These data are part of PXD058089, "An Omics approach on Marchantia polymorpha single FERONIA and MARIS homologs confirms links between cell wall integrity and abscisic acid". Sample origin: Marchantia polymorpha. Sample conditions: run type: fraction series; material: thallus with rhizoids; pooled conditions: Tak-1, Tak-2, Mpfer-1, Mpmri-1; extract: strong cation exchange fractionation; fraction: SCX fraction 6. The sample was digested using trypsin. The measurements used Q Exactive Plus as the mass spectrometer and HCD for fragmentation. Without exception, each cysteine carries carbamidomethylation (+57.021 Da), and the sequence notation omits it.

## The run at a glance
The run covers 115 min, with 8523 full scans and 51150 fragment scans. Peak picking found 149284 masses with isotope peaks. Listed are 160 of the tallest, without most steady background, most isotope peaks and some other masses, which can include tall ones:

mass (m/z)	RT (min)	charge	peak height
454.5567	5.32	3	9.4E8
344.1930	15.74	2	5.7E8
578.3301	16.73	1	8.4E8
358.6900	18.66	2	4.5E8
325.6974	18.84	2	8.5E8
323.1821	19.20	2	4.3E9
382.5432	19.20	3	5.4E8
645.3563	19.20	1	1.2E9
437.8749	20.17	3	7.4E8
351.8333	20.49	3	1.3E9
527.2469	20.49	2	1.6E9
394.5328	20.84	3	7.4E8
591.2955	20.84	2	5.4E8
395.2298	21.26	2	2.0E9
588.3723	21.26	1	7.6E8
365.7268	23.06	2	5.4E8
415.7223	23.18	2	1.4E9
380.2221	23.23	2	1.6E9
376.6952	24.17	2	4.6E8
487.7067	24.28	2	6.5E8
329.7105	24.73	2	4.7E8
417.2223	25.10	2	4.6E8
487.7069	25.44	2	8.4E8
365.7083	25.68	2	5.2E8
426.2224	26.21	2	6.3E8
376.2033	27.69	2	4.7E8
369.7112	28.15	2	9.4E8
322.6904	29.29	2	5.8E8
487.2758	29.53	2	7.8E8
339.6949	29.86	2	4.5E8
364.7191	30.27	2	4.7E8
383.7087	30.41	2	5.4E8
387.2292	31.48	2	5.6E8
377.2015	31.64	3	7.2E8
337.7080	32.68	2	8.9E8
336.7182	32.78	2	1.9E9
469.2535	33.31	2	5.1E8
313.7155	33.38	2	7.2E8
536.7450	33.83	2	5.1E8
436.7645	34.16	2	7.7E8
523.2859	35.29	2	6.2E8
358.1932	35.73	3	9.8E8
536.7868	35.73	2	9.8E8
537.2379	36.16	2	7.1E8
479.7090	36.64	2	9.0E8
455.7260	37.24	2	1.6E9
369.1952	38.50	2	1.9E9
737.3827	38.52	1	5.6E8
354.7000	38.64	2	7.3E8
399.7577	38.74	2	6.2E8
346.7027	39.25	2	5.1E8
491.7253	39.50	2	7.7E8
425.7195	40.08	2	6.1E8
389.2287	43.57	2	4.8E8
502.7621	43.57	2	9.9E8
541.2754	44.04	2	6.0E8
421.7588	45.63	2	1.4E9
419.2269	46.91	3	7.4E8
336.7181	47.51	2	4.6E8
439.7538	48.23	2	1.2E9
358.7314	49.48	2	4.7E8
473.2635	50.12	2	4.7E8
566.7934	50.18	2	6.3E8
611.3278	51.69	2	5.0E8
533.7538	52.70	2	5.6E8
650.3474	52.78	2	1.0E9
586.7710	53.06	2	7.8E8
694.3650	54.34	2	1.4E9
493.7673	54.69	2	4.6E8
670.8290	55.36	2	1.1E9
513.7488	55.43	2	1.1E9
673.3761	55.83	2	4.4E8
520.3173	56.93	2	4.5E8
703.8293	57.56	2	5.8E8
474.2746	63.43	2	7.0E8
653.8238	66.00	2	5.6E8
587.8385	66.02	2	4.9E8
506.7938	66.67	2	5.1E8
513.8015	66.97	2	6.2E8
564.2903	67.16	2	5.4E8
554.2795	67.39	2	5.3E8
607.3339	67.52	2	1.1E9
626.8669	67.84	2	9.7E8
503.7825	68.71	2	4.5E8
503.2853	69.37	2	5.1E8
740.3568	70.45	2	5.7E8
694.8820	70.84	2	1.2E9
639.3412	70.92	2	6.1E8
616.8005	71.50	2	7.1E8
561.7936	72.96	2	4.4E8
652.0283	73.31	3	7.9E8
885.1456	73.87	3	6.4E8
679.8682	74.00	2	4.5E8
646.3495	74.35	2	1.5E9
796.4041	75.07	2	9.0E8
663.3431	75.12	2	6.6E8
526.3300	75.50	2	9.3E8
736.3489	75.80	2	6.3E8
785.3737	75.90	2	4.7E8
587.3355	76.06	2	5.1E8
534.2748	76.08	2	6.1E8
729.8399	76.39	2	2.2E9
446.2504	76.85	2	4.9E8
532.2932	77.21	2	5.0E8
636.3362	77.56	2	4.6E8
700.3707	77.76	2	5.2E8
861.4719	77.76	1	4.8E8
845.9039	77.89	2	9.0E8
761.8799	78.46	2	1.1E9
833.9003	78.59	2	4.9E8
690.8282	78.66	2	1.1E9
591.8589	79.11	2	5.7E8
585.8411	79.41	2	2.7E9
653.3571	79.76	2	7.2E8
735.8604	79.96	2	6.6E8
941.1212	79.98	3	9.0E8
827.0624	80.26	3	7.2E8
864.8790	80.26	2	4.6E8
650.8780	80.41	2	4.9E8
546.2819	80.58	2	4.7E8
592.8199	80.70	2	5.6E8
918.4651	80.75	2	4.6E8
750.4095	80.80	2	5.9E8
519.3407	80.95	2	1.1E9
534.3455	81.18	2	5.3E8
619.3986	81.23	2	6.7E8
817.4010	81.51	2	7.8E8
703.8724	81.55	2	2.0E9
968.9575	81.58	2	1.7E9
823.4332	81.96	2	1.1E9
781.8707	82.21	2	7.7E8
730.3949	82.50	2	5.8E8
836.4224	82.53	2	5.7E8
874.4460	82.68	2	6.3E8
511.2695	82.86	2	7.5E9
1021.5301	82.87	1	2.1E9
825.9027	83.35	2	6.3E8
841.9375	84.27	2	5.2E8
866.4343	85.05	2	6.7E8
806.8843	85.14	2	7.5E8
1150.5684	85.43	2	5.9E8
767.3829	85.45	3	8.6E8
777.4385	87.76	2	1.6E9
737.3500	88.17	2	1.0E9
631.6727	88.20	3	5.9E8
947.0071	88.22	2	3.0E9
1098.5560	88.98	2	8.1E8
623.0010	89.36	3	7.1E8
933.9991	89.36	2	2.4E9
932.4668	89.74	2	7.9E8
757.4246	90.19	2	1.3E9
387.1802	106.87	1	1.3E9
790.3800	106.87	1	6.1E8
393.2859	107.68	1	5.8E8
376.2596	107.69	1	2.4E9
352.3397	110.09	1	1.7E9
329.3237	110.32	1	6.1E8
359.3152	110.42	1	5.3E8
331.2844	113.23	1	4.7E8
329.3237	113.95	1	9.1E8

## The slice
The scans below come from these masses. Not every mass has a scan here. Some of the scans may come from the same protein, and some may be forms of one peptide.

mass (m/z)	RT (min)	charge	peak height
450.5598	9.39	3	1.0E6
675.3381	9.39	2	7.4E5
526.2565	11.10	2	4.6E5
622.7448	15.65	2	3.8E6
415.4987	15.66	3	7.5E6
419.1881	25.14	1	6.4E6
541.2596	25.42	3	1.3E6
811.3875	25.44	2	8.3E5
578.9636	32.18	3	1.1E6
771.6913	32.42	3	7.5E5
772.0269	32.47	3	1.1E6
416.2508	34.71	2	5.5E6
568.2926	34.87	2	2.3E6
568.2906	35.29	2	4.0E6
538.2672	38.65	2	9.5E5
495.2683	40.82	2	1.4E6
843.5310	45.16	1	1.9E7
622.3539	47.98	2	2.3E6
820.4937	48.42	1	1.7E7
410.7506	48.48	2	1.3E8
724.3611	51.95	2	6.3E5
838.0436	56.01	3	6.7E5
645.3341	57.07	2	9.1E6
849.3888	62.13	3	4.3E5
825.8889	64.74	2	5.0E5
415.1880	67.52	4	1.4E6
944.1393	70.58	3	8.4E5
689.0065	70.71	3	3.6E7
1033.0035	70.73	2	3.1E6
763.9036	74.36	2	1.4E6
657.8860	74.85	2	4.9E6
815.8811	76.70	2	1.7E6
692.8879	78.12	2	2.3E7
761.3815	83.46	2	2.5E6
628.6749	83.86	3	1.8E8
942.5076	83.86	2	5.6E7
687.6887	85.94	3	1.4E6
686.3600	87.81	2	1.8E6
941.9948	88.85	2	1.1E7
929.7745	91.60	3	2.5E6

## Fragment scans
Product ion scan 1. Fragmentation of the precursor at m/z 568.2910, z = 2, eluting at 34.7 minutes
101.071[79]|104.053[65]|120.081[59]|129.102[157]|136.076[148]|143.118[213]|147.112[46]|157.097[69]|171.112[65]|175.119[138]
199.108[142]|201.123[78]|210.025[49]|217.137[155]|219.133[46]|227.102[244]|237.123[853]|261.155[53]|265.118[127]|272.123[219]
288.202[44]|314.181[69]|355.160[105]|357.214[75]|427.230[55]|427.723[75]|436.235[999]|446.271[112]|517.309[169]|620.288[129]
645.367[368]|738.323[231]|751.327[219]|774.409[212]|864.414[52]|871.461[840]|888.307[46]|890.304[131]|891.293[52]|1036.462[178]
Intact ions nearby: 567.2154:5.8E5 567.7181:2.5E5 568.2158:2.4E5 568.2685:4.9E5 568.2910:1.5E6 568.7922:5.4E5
Matches:
1. TYPQ(deam)QAGTIR [high]
Peak assignments: 101.071: Imm-Q; 136.076: Imm-Y; 175.119: y1; 199.108: internal-PQ(deam)-CO; 227.102: internal-PQ(deam); 237.123: a2; 265.118: b2; 288.202: y2; 314.181: y6-H2O(2+); 355.160: internal-PQ(deam)Q; 427.230: y8-H2O(2+); 427.723: y8-NH3(2+); 436.235: y8(2+); 446.271: y4; 517.309: y5; 645.367: y6; 774.409: y7; 871.461: y8

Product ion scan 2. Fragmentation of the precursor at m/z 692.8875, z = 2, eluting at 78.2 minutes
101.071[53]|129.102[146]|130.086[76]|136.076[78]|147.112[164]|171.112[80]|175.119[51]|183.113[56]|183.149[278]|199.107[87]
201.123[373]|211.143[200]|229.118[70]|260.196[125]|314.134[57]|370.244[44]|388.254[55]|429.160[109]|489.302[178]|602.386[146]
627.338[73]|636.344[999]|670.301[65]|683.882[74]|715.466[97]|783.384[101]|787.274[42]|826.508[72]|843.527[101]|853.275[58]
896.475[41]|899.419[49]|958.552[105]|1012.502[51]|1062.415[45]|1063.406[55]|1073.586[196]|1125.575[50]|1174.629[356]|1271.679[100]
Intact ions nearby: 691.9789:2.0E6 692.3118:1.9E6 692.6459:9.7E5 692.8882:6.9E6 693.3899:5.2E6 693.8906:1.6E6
Matches:
1. LPTDDQLLTQIK [high]
Peak assignments: 101.071: Imm-Q; 129.102: y1-H2O; 130.086: y1-NH3; 147.112: y1; 171.112: internal-PT-CO; 183.149: a2; 199.107: internal-PT; 211.143: b2; 260.196: y2; 314.134: internal-PTD; 370.244: y3-H2O; 388.254: y3; 429.160: internal-PTDD; 489.302: y4; 602.386: y5; 627.338: y11-H2O(2+); 636.344: y11(2+); 670.301: b6; 683.882: precursor-H2O(2+); 715.466: y6; 783.384: b7; 826.508: y7-NH3; 843.527: y7; 896.475: b8; 958.552: y8; 1073.586: y9; 1125.575: b10; 1174.629: y10; 1271.679: y11

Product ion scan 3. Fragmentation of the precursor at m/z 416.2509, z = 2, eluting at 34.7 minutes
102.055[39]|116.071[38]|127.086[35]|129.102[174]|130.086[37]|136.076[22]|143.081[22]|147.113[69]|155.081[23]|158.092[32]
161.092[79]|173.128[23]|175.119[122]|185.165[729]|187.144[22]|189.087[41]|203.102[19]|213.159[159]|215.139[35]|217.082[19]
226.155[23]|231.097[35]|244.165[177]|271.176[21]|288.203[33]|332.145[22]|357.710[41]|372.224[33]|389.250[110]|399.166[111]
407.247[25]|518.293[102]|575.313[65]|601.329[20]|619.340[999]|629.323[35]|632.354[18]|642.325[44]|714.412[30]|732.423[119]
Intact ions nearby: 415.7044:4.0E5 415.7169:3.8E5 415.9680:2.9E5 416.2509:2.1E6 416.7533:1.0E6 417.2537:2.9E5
Matches:
1. VITETLR [medium]
2. VLTETLR [very low]
These differ only by I and L, which have the same mass.
Peak assignments (first sequence): 102.055: Imm-E; 158.092: y1-NH3; 175.119: y1; 185.165: a2; 187.144: internal-IT-CO; 203.102: internal-TE-CO; 213.159: b2; 215.139: internal-IT; 231.097: internal-TE; 271.176: y2-NH3; 288.203: y2; 332.145: internal-TET; 357.710: y6-H2O(2+); 372.224: y3-NH3; 389.250: y3; 407.247: precursor-H2O(2+); 518.293: y4; 601.329: y5-H2O; 619.340: y5; 714.412: y6-H2O; 732.423: y6

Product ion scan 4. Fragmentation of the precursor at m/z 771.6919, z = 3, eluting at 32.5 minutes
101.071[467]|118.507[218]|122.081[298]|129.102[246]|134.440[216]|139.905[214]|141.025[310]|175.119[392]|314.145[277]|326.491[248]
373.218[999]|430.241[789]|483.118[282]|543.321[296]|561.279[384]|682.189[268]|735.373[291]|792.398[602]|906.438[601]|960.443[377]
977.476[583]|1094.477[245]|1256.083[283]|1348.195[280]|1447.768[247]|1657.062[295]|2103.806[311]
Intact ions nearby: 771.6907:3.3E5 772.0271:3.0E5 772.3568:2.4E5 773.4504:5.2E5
Matches:
1. AAAGANHGETVDGGQANGYAQPTR [fairly high]
Peak assignments: 101.071: Imm-Q; 175.119: y1; 314.145: internal-QAN; 373.218: y3; 735.373: y6; 792.398: y7; 906.438: y8; 960.443: y9-NH3; 977.476: y9; 1094.477: b12

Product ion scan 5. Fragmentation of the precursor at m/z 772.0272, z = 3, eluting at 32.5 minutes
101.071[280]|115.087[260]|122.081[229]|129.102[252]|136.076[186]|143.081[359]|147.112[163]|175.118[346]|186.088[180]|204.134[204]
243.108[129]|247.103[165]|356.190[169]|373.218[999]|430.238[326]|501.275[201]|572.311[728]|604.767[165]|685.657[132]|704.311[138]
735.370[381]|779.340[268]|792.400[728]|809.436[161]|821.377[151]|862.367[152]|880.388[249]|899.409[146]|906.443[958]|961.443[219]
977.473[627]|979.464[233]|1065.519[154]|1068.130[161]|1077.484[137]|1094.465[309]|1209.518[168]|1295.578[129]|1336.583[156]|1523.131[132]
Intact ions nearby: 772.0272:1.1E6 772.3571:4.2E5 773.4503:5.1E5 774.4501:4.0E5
Matches:
1. AAAGANHGETVDGGQANGYAQPTR with an M+1 precursor [high]
Peak assignments: 101.071: Imm-Q; 115.087: a2; 136.076: Imm-Y; 143.081: b2; 175.118: y1; 186.088: internal-AN; 243.108: internal-GAN; 356.190: y3-NH3; 373.218: y3; 501.275: y4; 572.311: y5; 604.767: b14(2+); 704.311: b16(2+); 735.370: y6; 779.340: b9; 792.400: y7; 862.367: b10-H2O; 880.388: b10; 906.443: y8; 961.443: b11-H2O; 977.473: y9; 979.464: b11; 1077.484: y22-NH3(2+); 1094.465: b12; 1336.583: b15

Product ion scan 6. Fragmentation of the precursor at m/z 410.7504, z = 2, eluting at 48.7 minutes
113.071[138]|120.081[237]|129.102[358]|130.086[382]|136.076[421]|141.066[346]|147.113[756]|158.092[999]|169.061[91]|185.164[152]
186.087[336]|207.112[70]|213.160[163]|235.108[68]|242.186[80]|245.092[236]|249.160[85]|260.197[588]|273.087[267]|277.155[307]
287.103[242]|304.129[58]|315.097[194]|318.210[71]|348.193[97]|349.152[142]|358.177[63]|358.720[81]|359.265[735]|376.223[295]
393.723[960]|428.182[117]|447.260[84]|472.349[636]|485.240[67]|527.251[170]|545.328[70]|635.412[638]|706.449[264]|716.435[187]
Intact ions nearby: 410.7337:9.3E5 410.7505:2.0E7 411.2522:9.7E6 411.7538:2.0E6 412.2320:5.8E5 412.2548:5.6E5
Matches:
1. NAYIVIK [high]
Peak assignments: 129.102: y1-H2O; 130.086: y1-NH3; 136.076: Imm-Y; 147.113: y1; 158.092: a2; 169.061: b2-NH3; 185.164: internal-IV-CO; 186.087: b2; 207.112: internal-AY-CO; 213.160: internal-IV; 235.108: internal-AY; 242.186: y2-H2O; 249.160: internal-YI-CO; 260.197: y2; 277.155: internal-YI; 318.210: y5(2+); 348.193: internal-AYI; 349.152: b3; 359.265: y3; 376.223: internal-YIV; 447.260: internal-AYIV; 472.349: y4; 635.412: y5; 706.449: y6

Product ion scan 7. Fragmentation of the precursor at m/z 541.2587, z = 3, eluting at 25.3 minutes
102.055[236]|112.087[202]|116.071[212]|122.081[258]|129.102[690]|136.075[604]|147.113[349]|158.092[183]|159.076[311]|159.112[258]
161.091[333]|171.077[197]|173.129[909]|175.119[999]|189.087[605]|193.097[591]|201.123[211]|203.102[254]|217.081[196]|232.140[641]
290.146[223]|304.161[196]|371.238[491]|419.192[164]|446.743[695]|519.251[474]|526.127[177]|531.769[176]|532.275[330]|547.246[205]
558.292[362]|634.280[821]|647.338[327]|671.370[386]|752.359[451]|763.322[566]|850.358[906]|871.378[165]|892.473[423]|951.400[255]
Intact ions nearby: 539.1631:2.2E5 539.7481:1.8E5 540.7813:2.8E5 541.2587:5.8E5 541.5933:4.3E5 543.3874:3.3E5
Matches:
1. KVNDTLTSEDNTER [high]
Peak assignments: 102.055: Imm-E; 112.087: Imm-R-NH3; 158.092: y1-NH3; 175.119: y1; 304.161: y2; 519.251: y4; 558.292: b5; 634.280: y5; 671.370: b6; 763.322: y6; 850.358: y7; 951.400: y8

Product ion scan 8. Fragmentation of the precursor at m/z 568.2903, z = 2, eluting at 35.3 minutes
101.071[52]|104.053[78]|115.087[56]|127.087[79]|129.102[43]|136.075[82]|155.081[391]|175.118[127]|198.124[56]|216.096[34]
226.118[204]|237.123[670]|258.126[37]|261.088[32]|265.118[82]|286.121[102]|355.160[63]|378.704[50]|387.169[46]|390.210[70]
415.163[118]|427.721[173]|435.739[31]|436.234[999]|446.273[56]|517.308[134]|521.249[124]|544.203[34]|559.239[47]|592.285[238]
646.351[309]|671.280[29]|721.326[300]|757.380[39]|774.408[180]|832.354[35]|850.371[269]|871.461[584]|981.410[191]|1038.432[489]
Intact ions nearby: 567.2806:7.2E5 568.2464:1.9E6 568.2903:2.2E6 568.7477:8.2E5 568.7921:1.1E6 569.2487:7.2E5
Same precursor as scan 1. A modification may sit on another residue here, which would move the fragments between the two sites. Shared peaks include scan 1's b2, y1, y4, y5, y7, y8 and y8(2+).
Matches:
1. TYPQQ(deam)AGTIR [high]
Peak assignments: 101.071: Imm-Q; 136.075: Imm-Y; 175.118: y1; 198.124: internal-PQ-CO; 226.118: internal-PQ; 237.123: a2; 265.118: b2; 355.160: internal-PQQ(deam); 378.704: y7-H2O(2+); 427.721: y8-NH3(2+); 436.234: y8(2+); 446.273: y4; 517.308: y5; 646.351: y6; 757.380: y7-NH3; 774.408: y7; 871.461: y8

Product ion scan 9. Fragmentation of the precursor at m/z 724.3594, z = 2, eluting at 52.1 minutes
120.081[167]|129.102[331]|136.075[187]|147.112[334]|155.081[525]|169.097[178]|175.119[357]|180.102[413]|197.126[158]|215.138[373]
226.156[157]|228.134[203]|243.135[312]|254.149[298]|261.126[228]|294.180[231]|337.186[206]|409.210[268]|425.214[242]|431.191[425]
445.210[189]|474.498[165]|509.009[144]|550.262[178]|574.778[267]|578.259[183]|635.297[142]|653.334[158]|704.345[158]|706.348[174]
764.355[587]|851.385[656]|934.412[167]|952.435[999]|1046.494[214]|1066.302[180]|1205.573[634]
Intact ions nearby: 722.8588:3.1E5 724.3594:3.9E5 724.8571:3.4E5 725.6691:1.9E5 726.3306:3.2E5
Matches:
1. IEGPVTSPNGSFDK [high]
Peak assignments: 120.081: Imm-F; 129.102: y1-H2O; 147.112: y1; 155.081: internal-GP; 197.126: internal-PV; 215.138: a2; 243.135: b2; 254.149: internal-GPV; 409.210: y3; 574.778: y11(2+); 764.355: y7; 851.385: y8; 934.412: y9-H2O; 952.435: y9; 1205.573: y12

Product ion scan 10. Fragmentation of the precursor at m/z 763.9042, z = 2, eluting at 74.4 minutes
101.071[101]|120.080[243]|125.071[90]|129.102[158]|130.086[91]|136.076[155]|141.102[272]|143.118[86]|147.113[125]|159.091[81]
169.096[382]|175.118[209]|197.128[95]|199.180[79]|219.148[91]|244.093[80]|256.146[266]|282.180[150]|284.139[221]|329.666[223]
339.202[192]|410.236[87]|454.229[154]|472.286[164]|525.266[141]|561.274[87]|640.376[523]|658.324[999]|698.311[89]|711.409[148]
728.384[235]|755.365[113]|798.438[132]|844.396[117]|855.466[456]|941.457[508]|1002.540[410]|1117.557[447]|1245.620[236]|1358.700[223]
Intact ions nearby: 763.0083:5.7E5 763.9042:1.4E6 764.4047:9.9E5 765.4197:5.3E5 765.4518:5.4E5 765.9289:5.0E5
Matches:
1. APLQDFGSAPAPLSR [high]
Peak assignments: 101.071: Imm-Q; 120.080: Imm-F; 141.102: a2; 169.096: b2; 175.118: y1; 244.093: internal-QD; 282.180: b3; 339.202: internal-PLQ; 410.236: b4; 454.229: internal-PLQD; 472.286: y4; 525.266: b5; 640.376: y6; 711.409: y7; 728.384: y14(2+); 798.438: y8; 855.466: y9; 1002.540: y10; 1117.557: y11; 1245.620: y12; 1358.700: y13

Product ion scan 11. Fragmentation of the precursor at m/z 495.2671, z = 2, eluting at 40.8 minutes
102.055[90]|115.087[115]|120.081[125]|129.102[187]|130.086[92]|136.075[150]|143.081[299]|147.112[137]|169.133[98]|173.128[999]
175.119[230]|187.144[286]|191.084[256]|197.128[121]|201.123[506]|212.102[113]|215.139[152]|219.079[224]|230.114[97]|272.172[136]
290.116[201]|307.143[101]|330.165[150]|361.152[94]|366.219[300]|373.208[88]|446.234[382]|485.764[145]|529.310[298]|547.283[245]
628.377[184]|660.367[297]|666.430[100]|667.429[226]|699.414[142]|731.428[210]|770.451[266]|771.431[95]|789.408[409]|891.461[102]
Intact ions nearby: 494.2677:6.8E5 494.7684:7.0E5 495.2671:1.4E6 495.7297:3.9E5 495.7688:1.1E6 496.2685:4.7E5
Matches:
1. SMAAVSVAPR with an M+1 precursor [high]
Peak assignments: 175.119: y1; 191.084: a2; 219.079: b2; 272.172: y2; 290.116: b3; 361.152: b4; 485.764: precursor-H2O(2+); 529.310: y5; 628.377: y6; 699.414: y7; 770.451: y8

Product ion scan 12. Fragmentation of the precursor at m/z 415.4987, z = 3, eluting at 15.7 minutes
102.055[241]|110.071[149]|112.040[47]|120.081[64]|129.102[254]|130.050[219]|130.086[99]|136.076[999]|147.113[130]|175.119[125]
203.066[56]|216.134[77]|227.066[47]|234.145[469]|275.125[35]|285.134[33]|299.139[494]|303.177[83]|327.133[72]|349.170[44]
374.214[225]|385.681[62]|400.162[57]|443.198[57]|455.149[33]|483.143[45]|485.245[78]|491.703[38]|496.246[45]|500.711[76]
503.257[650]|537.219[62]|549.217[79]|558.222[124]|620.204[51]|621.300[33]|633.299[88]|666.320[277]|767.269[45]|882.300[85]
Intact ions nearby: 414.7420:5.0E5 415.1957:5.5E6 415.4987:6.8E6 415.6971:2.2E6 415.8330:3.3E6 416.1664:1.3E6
Matches:
1. (ac)-SDDDHHFDSK [high]
Peak assignments: 102.055: a1; 110.071: Imm-H; 120.081: Imm-F; 129.102: y1-H2O; 130.050: b1; 130.086: y1-NH3; 147.113: y1; 216.134: y2-H2O; 227.066: b2-H2O; 234.145: y2; 349.170: y3; 385.681: y6(2+); 400.162: internal-HFD; 443.198: y7(2+); 483.143: internal-DDDH; 491.703: y8-H2O(2+); 496.246: y4; 500.711: y8(2+); 537.219: internal-DHHF; 549.217: y9-H2O(2+); 558.222: y9(2+); 633.299: y5
Likely interfering peptide: YYEAGAR/2 at m/z 415.20, with 175.119: y1; 303.177: y3; 327.133: b2; 374.214: y4; 503.257: y5; 666.320: y6

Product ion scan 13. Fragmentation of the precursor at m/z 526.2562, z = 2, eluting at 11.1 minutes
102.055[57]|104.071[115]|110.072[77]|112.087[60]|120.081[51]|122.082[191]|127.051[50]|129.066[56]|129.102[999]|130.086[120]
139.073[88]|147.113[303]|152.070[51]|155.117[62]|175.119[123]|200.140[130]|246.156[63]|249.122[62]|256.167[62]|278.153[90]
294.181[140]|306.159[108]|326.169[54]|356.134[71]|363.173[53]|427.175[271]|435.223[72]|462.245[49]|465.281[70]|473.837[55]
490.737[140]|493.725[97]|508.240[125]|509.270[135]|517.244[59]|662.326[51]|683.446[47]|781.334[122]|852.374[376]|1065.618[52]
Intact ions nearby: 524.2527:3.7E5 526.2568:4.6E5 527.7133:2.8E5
Matches:
1. AKADENEFK [fairly high]
Peak assignments: 102.055: Imm-E; 120.081: Imm-F; 129.102: y1-H2O; 130.086: y1-NH3; 147.113: y1; 200.140: b2; 249.122: b5-H2O(2+); 294.181: y2; 490.737: y8(2+); 781.334: y6; 852.374: y7

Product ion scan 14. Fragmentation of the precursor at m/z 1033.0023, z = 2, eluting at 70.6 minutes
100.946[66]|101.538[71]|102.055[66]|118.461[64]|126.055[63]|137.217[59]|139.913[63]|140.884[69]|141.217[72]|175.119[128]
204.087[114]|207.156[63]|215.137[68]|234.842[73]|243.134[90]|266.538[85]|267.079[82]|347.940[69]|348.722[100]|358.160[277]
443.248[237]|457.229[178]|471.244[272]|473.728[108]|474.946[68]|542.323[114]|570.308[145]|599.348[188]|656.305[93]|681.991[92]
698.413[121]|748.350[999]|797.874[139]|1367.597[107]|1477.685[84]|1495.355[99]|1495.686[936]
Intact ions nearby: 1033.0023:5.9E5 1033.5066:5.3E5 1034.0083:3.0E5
Matches:
1. LEDIVPSSHNCDVPEVVR [fairly high]
Peak assignments: 102.055: Imm-E; 175.119: y1; 215.137: a2; 243.134: b2; 358.160: b3; 443.248: a4; 457.229: internal-EDIV; 471.244: b4; 570.308: b5; 599.348: y5; 656.305: y11(2+); 698.413: y6; 748.350: y13(2+); 797.874: y14(2+); 1367.597: b12; 1477.685: y13-H2O; 1495.686: y13

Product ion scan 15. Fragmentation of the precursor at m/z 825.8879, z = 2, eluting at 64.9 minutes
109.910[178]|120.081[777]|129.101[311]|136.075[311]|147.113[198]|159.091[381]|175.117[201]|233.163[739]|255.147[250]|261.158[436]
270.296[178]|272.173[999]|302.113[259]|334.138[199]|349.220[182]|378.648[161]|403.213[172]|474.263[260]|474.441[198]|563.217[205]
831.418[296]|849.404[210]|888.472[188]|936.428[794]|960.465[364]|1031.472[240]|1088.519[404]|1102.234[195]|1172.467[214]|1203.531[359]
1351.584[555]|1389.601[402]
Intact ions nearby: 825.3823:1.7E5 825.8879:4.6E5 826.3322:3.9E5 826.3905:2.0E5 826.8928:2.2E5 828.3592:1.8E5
Matches: unknown

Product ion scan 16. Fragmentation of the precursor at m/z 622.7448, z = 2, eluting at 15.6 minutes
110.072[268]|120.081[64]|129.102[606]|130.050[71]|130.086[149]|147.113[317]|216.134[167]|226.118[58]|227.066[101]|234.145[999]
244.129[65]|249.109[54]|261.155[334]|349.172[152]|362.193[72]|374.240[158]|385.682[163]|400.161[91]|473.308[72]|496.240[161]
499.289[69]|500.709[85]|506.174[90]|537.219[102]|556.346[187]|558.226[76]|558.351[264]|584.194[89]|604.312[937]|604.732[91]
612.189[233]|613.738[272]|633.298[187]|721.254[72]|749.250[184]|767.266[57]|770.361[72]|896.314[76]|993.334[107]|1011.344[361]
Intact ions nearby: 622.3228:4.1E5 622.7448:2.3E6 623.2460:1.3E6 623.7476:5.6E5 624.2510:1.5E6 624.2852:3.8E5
Same neutral mass as scan 12, at another charge and at about the same time. The peaks in common include scan 12's y1, y2, y3, y4, y5, y6(2+), y8(2+) and y9(2+).
Matches:
1. (ac)-SDDDHHFDSK [high]
Peak assignments: 110.072: Imm-H; 120.081: Imm-F; 129.102: y1-H2O; 130.050: b1; 130.086: y1-NH3; 147.113: y1; 216.134: y2-H2O; 227.066: b2-H2O; 234.145: y2; 349.172: y3; 385.682: y6(2+); 400.161: internal-HFD; 496.240: y4; 500.709: y8(2+); 506.174: b8(2+); 537.219: internal-DHHF; 558.226: y9(2+); 584.194: a5; 612.189: b5; 613.738: precursor-H2O(2+); 633.298: y5; 721.254: a6; 749.250: b6; 770.361: y6; 896.314: b7; 993.334: b8-H2O; 1011.344: b8

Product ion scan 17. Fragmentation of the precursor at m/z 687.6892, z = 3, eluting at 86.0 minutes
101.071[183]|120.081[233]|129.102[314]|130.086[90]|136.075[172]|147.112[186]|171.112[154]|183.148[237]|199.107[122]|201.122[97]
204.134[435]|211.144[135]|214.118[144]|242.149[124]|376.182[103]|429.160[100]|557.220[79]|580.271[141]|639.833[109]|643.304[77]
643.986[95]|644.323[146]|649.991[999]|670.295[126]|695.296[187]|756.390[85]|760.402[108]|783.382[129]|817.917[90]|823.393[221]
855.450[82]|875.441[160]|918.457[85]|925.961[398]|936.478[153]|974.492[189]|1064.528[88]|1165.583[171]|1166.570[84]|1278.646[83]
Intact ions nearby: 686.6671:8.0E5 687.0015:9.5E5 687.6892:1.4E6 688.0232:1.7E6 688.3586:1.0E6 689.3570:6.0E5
Against scan 2, this peptide measures about 676.29 Da heavier. The peaks in common include that scan's b2, b6, b7 and y1. Moved by the same mass, divided by the ion's charge: scan 2's y2 to 936.478 (y9 here), y3 to 1064.528 (y10 here), y4 to 1165.583 (y11 here), y5 to 1278.646 (y12 here), y11(2+) to 974.492 (y18(2+) here).
Matches:
1. LPTDDQLLTQIKDGFGDGK [high]
Peak assignments: 101.071: Imm-Q; 120.081: Imm-F; 129.102: y1-H2O; 130.086: y1-NH3; 147.112: y1; 171.112: internal-PT-CO; 183.148: a2; 199.107: internal-PT; 204.134: y2; 211.144: b2; 242.149: internal-QL; 376.182: y4; 429.160: internal-PTDD; 557.220: internal-PTDDQ; 580.271: y6; 639.833: y12(2+); 649.991: y18(3+); 670.295: b6; 695.296: y7; 760.402: y14(2+); 783.382: b7; 817.917: y15(2+); 823.393: y8; 875.441: y16(2+); 918.457: y9-H2O; 925.961: y17(2+); 936.478: y9; 974.492: y18(2+); 1064.528: y10; 1165.583: y11; 1278.646: y12

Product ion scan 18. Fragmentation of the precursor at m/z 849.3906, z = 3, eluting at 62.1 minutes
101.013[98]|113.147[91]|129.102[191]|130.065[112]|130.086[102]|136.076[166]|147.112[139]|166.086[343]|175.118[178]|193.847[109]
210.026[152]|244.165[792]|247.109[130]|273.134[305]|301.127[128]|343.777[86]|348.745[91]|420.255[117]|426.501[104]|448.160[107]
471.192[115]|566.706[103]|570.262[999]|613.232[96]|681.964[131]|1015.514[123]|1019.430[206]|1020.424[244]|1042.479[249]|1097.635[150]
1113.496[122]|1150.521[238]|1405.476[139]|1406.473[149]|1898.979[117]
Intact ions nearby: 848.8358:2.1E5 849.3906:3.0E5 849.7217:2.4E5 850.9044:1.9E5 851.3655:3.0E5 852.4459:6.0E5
Matches: unknown

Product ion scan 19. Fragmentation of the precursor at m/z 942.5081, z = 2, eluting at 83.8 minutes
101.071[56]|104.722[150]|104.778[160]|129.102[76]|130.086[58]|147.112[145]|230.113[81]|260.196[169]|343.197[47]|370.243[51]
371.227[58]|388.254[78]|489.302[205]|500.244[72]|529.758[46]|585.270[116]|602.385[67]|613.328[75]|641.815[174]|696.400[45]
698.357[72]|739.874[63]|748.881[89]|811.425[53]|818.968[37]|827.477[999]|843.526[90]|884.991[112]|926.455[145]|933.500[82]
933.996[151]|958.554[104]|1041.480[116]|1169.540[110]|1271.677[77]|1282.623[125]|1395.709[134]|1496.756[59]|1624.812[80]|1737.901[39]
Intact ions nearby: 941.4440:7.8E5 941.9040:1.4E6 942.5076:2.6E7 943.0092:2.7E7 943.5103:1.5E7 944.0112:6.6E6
Against scan 2, this peptide measures about 499.24 Da heavier. The peaks in common include that scan's y1, y2, y3, y4, y5, y7, y8 and y11. Shifted by that mass: scan 2's b6 to 1169.540 (b10 here), b7 to 1282.623 (b11 here), b8 to 1395.709 (b12 here), b10 to 1624.812 (b14 here).
Matches:
1. DDLRLPTDDQLLTQIK [high]
Peak assignments: 101.071: Imm-Q; 129.102: y1-H2O; 130.086: y1-NH3; 147.112: y1; 230.113: internal-TQ; 260.196: y2; 343.197: internal-LTQ; 370.243: y3-H2O; 371.227: y3-NH3; 388.254: y3; 489.302: y4; 500.244: b4; 585.270: b10(2+); 602.385: y5; 613.328: b5; 641.815: b11(2+); 698.357: b12(2+); 739.874: b13-H2O(2+); 748.881: b13(2+); 811.425: b7; 818.968: y14-NH3(2+); 827.477: y14(2+); 843.526: y7; 884.991: y15(2+); 926.455: b8; 933.500: precursor-H2O(2+); 933.996: precursor-NH3(2+); 958.554: y8; 1041.480: b9; 1169.540: b10; 1271.677: y11; 1282.623: b11; 1395.709: b12; 1496.756: b13; 1624.812: b14; 1737.901: b15

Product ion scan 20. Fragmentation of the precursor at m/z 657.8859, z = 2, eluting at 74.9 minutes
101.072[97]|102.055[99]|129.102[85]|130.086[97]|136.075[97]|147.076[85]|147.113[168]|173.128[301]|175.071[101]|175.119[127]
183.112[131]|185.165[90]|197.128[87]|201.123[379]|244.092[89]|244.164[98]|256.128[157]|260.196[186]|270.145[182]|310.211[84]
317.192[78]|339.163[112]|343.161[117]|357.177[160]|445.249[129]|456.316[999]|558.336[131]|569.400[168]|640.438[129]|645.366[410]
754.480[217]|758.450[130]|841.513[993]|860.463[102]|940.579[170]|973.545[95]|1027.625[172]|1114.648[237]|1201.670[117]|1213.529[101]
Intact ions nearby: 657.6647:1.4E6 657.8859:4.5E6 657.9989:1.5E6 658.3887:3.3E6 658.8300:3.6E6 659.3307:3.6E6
Matches:
1. LSSSVSNALPVLK [high]
Peak assignments: 129.102: y1-H2O; 130.086: y1-NH3; 147.076: internal-SS-CO; 147.113: y1; 173.128: a2; 175.071: internal-SS; 183.112: b2-H2O; 197.128: internal-PV; 201.123: b2; 260.196: y2; 270.145: b3-H2O; 310.211: internal-LPV; 357.177: b4-H2O; 456.316: y4; 569.400: y5; 640.438: y6; 754.480: y7; 841.513: y8; 940.579: y9; 1114.648: y11; 1201.670: y12

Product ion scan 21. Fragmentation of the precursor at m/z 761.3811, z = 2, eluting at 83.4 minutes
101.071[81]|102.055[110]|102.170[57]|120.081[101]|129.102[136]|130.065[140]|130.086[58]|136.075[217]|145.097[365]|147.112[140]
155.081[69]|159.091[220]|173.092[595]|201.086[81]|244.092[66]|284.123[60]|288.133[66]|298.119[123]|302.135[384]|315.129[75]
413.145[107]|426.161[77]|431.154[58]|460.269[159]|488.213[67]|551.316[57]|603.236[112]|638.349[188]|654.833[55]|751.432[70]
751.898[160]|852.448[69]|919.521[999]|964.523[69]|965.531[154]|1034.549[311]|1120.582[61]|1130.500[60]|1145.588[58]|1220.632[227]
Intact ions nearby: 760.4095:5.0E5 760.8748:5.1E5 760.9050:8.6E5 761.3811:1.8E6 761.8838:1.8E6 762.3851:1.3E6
Matches:
1. TAEWDPALSQYLK [high]
Peak assignments: 101.071: Imm-Q; 102.055: Imm-E; 129.102: y1-H2O; 130.086: y1-NH3; 136.075: Imm-Y; 145.097: a2; 147.112: y1; 155.081: b2-H2O; 159.091: Imm-W; 173.092: b2; 201.086: internal-AE; 284.123: b3-H2O; 302.135: b3; 413.145: internal-EWD-H2O; 431.154: internal-EWD; 460.269: y8(2+); 488.213: b4; 551.316: y4; 603.236: b5; 638.349: y5; 751.432: y6; 919.521: y8; 1034.549: y9; 1220.632: y10

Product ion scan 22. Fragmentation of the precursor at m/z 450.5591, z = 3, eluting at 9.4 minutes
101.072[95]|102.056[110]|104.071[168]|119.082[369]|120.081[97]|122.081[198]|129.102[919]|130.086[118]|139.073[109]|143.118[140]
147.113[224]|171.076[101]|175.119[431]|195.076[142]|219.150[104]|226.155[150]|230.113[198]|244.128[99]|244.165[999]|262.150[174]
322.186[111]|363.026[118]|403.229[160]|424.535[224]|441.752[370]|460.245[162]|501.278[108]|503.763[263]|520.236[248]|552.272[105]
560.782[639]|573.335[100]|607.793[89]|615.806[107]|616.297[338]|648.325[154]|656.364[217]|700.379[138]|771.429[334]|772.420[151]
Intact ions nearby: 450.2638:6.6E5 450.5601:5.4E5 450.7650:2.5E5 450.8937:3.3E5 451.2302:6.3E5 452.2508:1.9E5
Matches:
1. TQNSGTLKEESR [high]
Peak assignments: 101.072: Imm-Q; 102.056: Imm-E; 175.119: y1; 230.113: b2; 262.150: y2; 460.245: y8(2+); 503.763: y9(2+); 520.236: y4; 552.272: y10-NH3(2+); 560.782: y10(2+); 615.806: y11-H2O(2+); 616.297: y11-NH3(2+); 648.325: y5

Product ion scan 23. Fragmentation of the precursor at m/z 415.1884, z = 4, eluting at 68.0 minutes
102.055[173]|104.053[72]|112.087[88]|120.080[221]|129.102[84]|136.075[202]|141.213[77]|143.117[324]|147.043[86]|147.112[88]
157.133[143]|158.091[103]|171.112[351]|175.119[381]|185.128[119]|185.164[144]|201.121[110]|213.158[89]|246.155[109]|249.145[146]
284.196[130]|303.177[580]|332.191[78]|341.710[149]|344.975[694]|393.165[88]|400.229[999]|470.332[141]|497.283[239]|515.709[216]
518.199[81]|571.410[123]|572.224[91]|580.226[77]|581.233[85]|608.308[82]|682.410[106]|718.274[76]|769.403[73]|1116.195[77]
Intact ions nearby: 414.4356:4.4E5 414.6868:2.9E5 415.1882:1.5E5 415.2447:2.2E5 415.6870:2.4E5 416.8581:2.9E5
Matches:
1. EEGEISDADNTPQPR [low]
Peak assignments: 102.055: a1; 112.087: Imm-R-NH3; 158.091: y1-NH3; 175.119: y1; 249.145: y4(2+); 400.229: y3; 497.283: y4

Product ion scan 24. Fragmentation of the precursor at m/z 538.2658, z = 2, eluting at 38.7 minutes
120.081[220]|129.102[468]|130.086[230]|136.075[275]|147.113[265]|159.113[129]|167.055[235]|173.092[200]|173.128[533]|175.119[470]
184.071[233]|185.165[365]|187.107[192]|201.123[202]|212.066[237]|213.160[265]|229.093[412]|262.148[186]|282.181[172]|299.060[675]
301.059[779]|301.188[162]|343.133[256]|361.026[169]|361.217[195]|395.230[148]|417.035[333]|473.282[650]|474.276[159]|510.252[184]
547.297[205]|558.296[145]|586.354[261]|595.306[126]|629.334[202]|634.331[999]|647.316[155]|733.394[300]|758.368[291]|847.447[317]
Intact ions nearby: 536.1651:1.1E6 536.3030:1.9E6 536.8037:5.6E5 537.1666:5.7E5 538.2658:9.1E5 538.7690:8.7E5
Matches:
1. NNNVSWVSR [high]
Peak assignments: 175.119: y1; 212.066: b2-NH3; 229.093: b2; 262.148: y2; 343.133: b3; 361.217: y3; 547.297: y4; 634.331: y5; 733.394: y6; 847.447: y7

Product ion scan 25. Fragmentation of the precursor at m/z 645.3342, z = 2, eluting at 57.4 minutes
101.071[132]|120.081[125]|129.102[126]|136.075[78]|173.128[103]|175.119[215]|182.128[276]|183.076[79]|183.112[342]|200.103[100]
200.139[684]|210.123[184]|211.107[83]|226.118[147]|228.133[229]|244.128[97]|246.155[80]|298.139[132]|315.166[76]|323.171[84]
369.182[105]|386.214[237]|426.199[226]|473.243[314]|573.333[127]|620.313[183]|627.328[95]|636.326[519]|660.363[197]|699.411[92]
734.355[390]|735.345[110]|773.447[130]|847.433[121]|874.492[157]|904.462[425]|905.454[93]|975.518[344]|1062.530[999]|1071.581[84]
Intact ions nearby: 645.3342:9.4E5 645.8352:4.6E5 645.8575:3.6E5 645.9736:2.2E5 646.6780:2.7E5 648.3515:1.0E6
Matches:
1. QVSAGLNFSPNR [high]
Peak assignments: 101.071: a1; 120.081: Imm-F; 175.119: y1; 200.139: a2; 210.123: b2-H2O; 211.107: b2-NH3; 228.133: b2; 298.139: b3-NH3; 315.166: b3; 369.182: b4-NH3; 386.214: y3; 426.199: b5-NH3; 473.243: y4; 620.313: y5; 636.326: precursor-H2O(2+); 734.355: y6; 847.433: y7; 904.462: b9; 1062.530: y10

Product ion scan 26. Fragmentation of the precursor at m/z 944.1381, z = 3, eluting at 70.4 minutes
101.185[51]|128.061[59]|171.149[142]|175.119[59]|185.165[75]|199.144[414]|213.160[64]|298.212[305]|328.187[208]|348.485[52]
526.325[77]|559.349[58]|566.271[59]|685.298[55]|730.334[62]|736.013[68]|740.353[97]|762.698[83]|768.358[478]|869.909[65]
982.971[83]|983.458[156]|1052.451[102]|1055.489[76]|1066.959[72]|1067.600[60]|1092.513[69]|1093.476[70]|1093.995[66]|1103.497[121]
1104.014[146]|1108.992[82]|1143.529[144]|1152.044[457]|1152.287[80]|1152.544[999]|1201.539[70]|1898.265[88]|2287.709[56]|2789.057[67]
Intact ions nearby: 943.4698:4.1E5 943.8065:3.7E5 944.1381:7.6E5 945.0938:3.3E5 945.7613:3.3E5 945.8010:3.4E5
Matches:
1. VVVLDPPGSPEPAEGSPHELSNTSEGVK with an M+2 precursor [low]
Peak assignments: 171.149: a2; 199.144: b2; 298.212: b3; 328.187: internal-VLD; 526.325: b5; 869.909: y17(2+); 982.971: y19(2+); 1103.497: y22(2+); 1143.529: y23-NH3(2+); 1152.044: y23(2+); 1152.544: y23(2+) M+1

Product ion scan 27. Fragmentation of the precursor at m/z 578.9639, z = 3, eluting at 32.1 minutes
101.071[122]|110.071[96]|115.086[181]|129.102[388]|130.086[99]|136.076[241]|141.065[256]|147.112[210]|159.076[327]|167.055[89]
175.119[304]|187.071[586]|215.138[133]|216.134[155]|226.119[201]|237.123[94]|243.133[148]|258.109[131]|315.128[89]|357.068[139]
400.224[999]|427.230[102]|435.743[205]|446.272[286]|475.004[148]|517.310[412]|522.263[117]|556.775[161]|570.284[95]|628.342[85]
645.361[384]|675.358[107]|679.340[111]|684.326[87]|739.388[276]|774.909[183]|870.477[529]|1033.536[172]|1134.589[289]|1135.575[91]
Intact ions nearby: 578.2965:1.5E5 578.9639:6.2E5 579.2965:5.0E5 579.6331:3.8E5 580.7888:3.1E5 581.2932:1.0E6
Compared with scan 1, the neutral mass is about 599.30 Da heavier. Shared peaks include that scan's y1, y4, y5 and y6.
Matches:
1. ADAGASKTYPQQAGTIR [high]
Peak assignments: 101.071: Imm-Q; 136.076: Imm-Y; 159.076: a2; 175.119: y1; 187.071: b2; 215.138: internal-TI; 216.134: internal-SK; 226.119: internal-PQ; 258.109: b3; 315.128: b4; 427.230: y8-NH3(2+); 435.743: y8(2+); 446.272: y4; 517.310: y5; 628.342: y6-NH3; 645.361: y6; 675.358: y12(2+); 684.326: b8-H2O; 739.388: y14(2+); 774.909: y15(2+); 870.477: y8; 1033.536: y9; 1134.589: y10

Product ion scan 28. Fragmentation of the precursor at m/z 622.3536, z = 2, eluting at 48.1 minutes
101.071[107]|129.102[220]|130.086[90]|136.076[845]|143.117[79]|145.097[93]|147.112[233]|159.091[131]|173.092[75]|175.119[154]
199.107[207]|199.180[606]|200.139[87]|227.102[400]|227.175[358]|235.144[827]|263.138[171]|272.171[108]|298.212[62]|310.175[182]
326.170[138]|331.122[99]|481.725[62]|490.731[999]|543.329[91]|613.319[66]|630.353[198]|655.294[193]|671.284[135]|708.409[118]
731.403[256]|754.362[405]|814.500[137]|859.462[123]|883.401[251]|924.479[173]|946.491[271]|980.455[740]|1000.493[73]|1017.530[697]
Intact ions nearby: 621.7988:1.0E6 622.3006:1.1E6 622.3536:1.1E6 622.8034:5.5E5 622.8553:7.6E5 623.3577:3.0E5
Matches:
1. LIASQTSGLTPR [high]
Peak assignments: 101.071: Imm-Q; 175.119: y1; 199.180: a2; 227.175: b2; 272.171: y2; 298.212: b3; 543.329: y5; 630.353: y6; 731.403: y7; 859.462: y8; 946.491: y9; 1017.530: y10

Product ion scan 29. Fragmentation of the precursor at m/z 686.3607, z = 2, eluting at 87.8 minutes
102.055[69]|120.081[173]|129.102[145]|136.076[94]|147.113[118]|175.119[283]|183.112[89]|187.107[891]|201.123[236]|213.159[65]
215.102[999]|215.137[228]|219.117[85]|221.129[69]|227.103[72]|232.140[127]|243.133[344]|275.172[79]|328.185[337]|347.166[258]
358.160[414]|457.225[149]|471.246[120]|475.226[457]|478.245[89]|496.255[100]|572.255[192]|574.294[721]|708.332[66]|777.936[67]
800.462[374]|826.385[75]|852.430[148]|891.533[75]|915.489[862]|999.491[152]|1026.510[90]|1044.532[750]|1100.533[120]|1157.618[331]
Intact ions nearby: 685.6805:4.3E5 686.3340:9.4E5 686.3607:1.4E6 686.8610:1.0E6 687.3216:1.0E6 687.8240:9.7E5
Matches:
1. DVLEDILVQGDR [high]
Peak assignments: 102.055: Imm-E; 175.119: y1; 187.107: a2; 213.159: internal-VL; 215.102: b2; 243.133: internal-LE; 328.185: b3; 347.166: y3; 358.160: internal-LED; 457.225: b4; 471.246: internal-LEDI; 475.226: y4; 572.255: b5; 574.294: y5; 800.462: y7; 915.489: y8; 1044.532: y9; 1157.618: y10

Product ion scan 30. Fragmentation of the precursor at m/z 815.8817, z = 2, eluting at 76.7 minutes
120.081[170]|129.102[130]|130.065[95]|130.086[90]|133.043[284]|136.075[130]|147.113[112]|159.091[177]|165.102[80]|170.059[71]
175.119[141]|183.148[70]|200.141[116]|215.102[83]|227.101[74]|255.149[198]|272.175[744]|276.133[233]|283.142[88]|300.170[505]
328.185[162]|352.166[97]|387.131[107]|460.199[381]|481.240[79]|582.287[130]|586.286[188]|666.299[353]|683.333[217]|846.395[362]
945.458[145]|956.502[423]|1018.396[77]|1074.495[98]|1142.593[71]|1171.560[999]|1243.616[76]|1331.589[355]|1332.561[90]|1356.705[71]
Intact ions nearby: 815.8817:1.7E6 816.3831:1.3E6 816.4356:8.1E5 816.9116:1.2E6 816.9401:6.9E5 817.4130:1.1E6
Matches:
1. WLCPEVYTTGNYK [high]
Peak assignments: 129.102: y1-H2O; 130.086: y1-NH3; 133.043: Imm-C(cam); 136.075: Imm-Y; 147.113: y1; 159.091: Imm-W; 227.101: internal-PE; 272.175: a2; 300.170: b2; 387.131: internal-CPE; 460.199: b3; 481.240: y4; 582.287: y5; 586.286: y10(2+); 666.299: y11(2+); 683.333: y6; 846.395: y7; 945.458: y8; 1171.560: y10; 1331.589: y11

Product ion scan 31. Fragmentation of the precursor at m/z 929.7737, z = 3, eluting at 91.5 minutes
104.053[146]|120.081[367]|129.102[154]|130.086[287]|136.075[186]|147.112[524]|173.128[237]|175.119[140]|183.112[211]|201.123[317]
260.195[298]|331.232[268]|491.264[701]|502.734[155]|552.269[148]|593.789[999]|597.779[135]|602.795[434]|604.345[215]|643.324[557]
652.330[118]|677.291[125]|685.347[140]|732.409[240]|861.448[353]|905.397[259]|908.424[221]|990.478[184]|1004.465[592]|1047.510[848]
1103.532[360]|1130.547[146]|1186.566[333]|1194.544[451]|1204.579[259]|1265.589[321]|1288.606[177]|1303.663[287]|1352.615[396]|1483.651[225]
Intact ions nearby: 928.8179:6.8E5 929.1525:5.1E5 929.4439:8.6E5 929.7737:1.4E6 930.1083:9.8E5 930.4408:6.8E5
Matches:
1. DGFGDGKDLVVTVMSAM(ox)GEEQICALK with an M+1 precursor [high]
Peak assignments: 104.053: Imm-M; 120.081: Imm-F; 129.102: y1-H2O; 130.086: y1-NH3; 147.112: y1; 173.128: internal-VT-CO; 183.112: internal-VT-H2O; 201.123: internal-VT; 260.195: y2; 331.232: y3; 491.264: y4; 502.734: b10(2+); 552.269: b11(2+); 593.789: b12-H2O(2+); 597.779: y10(2+); 602.795: b12(2+); 604.345: y5; 643.324: b13-H2O(2+); 652.330: b13(2+); 677.291: b7; 732.409: y6; 861.448: y7; 905.397: b9; 990.478: y8; 1004.465: b10; 1047.510: y9; 1103.532: b11; 1130.547: y10-CH4SO; 1186.566: b12-H2O; 1194.544: y10; 1204.579: b12; 1265.589: y11; 1303.663: b13; 1352.615: y12; 1483.651: y13

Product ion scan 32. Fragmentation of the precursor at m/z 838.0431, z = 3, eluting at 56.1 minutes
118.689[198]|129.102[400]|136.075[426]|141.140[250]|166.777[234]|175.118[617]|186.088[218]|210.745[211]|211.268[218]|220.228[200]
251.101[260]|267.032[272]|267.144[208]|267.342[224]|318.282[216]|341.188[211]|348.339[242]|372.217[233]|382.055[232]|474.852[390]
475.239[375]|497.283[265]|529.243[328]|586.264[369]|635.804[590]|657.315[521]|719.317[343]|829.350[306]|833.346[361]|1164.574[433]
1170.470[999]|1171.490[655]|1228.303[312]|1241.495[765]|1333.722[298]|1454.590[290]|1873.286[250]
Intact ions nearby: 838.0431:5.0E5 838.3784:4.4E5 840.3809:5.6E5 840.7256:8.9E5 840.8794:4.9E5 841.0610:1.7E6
Matches:
1. KAEDNVSNQANVASSYNEDWNR with an M+1 precursor [fairly high]
Peak assignments: 136.075: Imm-Y; 175.118: y1; 186.088: internal-AN; 251.101: internal-SY; 475.239: y3; 529.243: b10(2+); 586.264: b11(2+); 635.804: b12(2+); 657.315: b6; 719.317: y5; 833.346: y6; 1170.470: y9; 1241.495: y10; 1454.590: y12

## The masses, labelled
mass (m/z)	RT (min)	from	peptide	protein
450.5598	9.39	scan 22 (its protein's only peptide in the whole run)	TQNSGTLKEESR	Transcription factor 25 (A0AAF6AUK2) (rests on one peptide)
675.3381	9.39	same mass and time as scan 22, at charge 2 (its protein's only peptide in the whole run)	TQNSGTLKEESR	Transcription factor 25 (A0AAF6AUK2) (rests on one peptide)
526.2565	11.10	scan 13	AKADENEFK	Sister chromatid cohesion protein (A0A176W8L2)
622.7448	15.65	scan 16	(ac)-SDDDHHFDSK	Translation initiation factor 5A C-terminal domain-containing protein (A0A176VUV1)
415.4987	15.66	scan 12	(ac)-SDDDHHFDSK	Translation initiation factor 5A C-terminal domain-containing protein (A0A176VUV1)
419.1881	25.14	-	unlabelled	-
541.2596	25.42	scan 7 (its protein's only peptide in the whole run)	KVNDTLTSEDNTER	RNA helicase (A0AAF6B2Z9) (rests on one peptide)
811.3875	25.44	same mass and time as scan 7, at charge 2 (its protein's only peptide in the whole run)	KVNDTLTSEDNTER	RNA helicase (A0AAF6B2Z9) (rests on one peptide)
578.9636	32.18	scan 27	ADAGASKTYPQQAGTIR	Translation initiation factor 5A C-terminal domain-containing protein (A0A176VUV1)
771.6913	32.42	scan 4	AAAGANHGETVDGGQANGYAQPTR	Sister chromatid cohesion protein (A0A176W8L2)
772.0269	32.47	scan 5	AAAGANHGETVDGGQANGYAQPTR with an M+1 precursor	Sister chromatid cohesion protein (A0A176W8L2)
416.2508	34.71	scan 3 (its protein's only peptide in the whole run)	VITETLR (I or L uncertain)	Protein kinase domain-containing protein (A0A176VKJ6) (rests on one peptide)
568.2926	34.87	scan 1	TYPQ(deam)QAGTIR	Translation initiation factor 5A C-terminal domain-containing protein (A0A176VUV1)
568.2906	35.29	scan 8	TYPQQ(deam)AGTIR	Translation initiation factor 5A C-terminal domain-containing protein (A0A176VUV1)
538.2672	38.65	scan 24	NNNVSWVSR	GH16 domain-containing protein (A0AAF6B2V4)
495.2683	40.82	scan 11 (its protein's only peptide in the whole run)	SMAAVSVAPR with an M+1 precursor	non-specific serine/threonine protein kinase (A0A176W0C2) (rests on one peptide)
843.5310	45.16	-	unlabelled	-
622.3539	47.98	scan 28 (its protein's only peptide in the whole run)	LIASQTSGLTPR	Peroxisomal ATPase PEX6 (A0AAF6AZR8) (rests on one peptide)
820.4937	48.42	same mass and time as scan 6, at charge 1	NAYIVIK	Translation initiation factor 5A C-terminal domain-containing protein (A0A176VUV1)
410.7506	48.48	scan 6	NAYIVIK	Translation initiation factor 5A C-terminal domain-containing protein (A0A176VUV1)
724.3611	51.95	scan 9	IEGPVTSPNGSFDK	GH16 domain-containing protein (A0AAF6B2V4)
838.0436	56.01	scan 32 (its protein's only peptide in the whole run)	KAEDNVSNQANVASSYNEDWNR with an M+1 precursor	non-specific serine/threonine protein kinase (A0A176W0C2) (rests on one peptide)
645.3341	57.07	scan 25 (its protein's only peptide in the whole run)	QVSAGLNFSPNR	Stress-response A/B barrel domain-containing protein (A0A176WEV8) (rests on one peptide)
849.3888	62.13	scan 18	unlabelled	-
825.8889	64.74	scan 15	unlabelled	-
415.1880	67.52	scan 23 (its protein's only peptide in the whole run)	EEGEISDADNTPQPR (uncertain)	Uncharacterized protein (A0A176VF86), if the peptide is right (rests on one peptide)
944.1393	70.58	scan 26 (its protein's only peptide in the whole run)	VVVLDPPGSPEPAEGSPHELSNTSEGVK with an M+2 precursor (uncertain)	Peroxisomal ATPase PEX6 (A0AAF6AZR8), if the peptide is right (rests on one peptide)
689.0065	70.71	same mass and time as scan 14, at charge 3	LEDIVPSSHNCDVPEVVR	Translation initiation factor 5A C-terminal domain-containing protein (A0A176VUV1)
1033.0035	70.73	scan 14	LEDIVPSSHNCDVPEVVR	Translation initiation factor 5A C-terminal domain-containing protein (A0A176VUV1)
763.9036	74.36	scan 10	APLQDFGSAPAPLSR	Sister chromatid cohesion protein (A0A176W8L2)
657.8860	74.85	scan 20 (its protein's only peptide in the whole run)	LSSSVSNALPVLK	VPS37 C-terminal domain-containing protein (A0A176VG58) (rests on one peptide)
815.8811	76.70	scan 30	WLCPEVYTTGNYK	GH16 domain-containing protein (A0AAF6B2V4)
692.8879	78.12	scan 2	LPTDDQLLTQIK	Translation initiation factor 5A C-terminal domain-containing protein (A0A176VUV1)
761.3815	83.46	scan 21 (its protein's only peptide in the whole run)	TAEWDPALSQYLK	SAP domain-containing protein (A0A176WN62) (rests on one peptide)
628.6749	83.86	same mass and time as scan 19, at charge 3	DDLRLPTDDQLLTQIK	Translation initiation factor 5A C-terminal domain-containing protein (A0A176VUV1)
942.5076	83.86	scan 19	DDLRLPTDDQLLTQIK	Translation initiation factor 5A C-terminal domain-containing protein (A0A176VUV1)
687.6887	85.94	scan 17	LPTDDQLLTQIKDGFGDGK	Translation initiation factor 5A C-terminal domain-containing protein (A0A176VUV1)
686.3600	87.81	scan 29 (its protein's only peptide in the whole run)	DVLEDILVQGDR	Histidine kinase/HSP90-like ATPase domain-containing protein (A0AAF6BVB4) (rests on one peptide)
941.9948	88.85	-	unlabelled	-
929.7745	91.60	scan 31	DGFGDGKDLVVTVMSAM(ox)GEEQICALK with an M+1 precursor	Translation initiation factor 5A C-terminal domain-containing protein (A0A176VUV1)

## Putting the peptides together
- Scans 1, 2, 6, 8, 12, 14, 16, 17, 19, 27 and 31: 9 peptides of Translation initiation factor 5A C-terminal domain-containing protein (AXG93_2402s1310, A0A176VUV1). These scans cover residues 174-200, 202-208, 243-260 and 285-326 of its 332 residues.
- Scans 4, 5, 10 and 13: 3 peptides of Sister chromatid cohesion protein (AXG93_3036s1100, A0A176W8L2). These scans cover residues 223-231, 842-856 and 1770-1793 of its 1847 residues.
- Scans 9, 24 and 30: 3 peptides of GH16 domain-containing protein (Mp_3g20250, A0AAF6B2V4). These scans cover residues 125-137, 145-158 and 230-238 of its 298 residues.
- Scans 11 and 32: 2 peptides of non-specific serine/threonine protein kinase (AXG93_1712s1300, A0A176W0C2). These scans cover residues 996-1017 and 1061-1070 of its 1605 residues.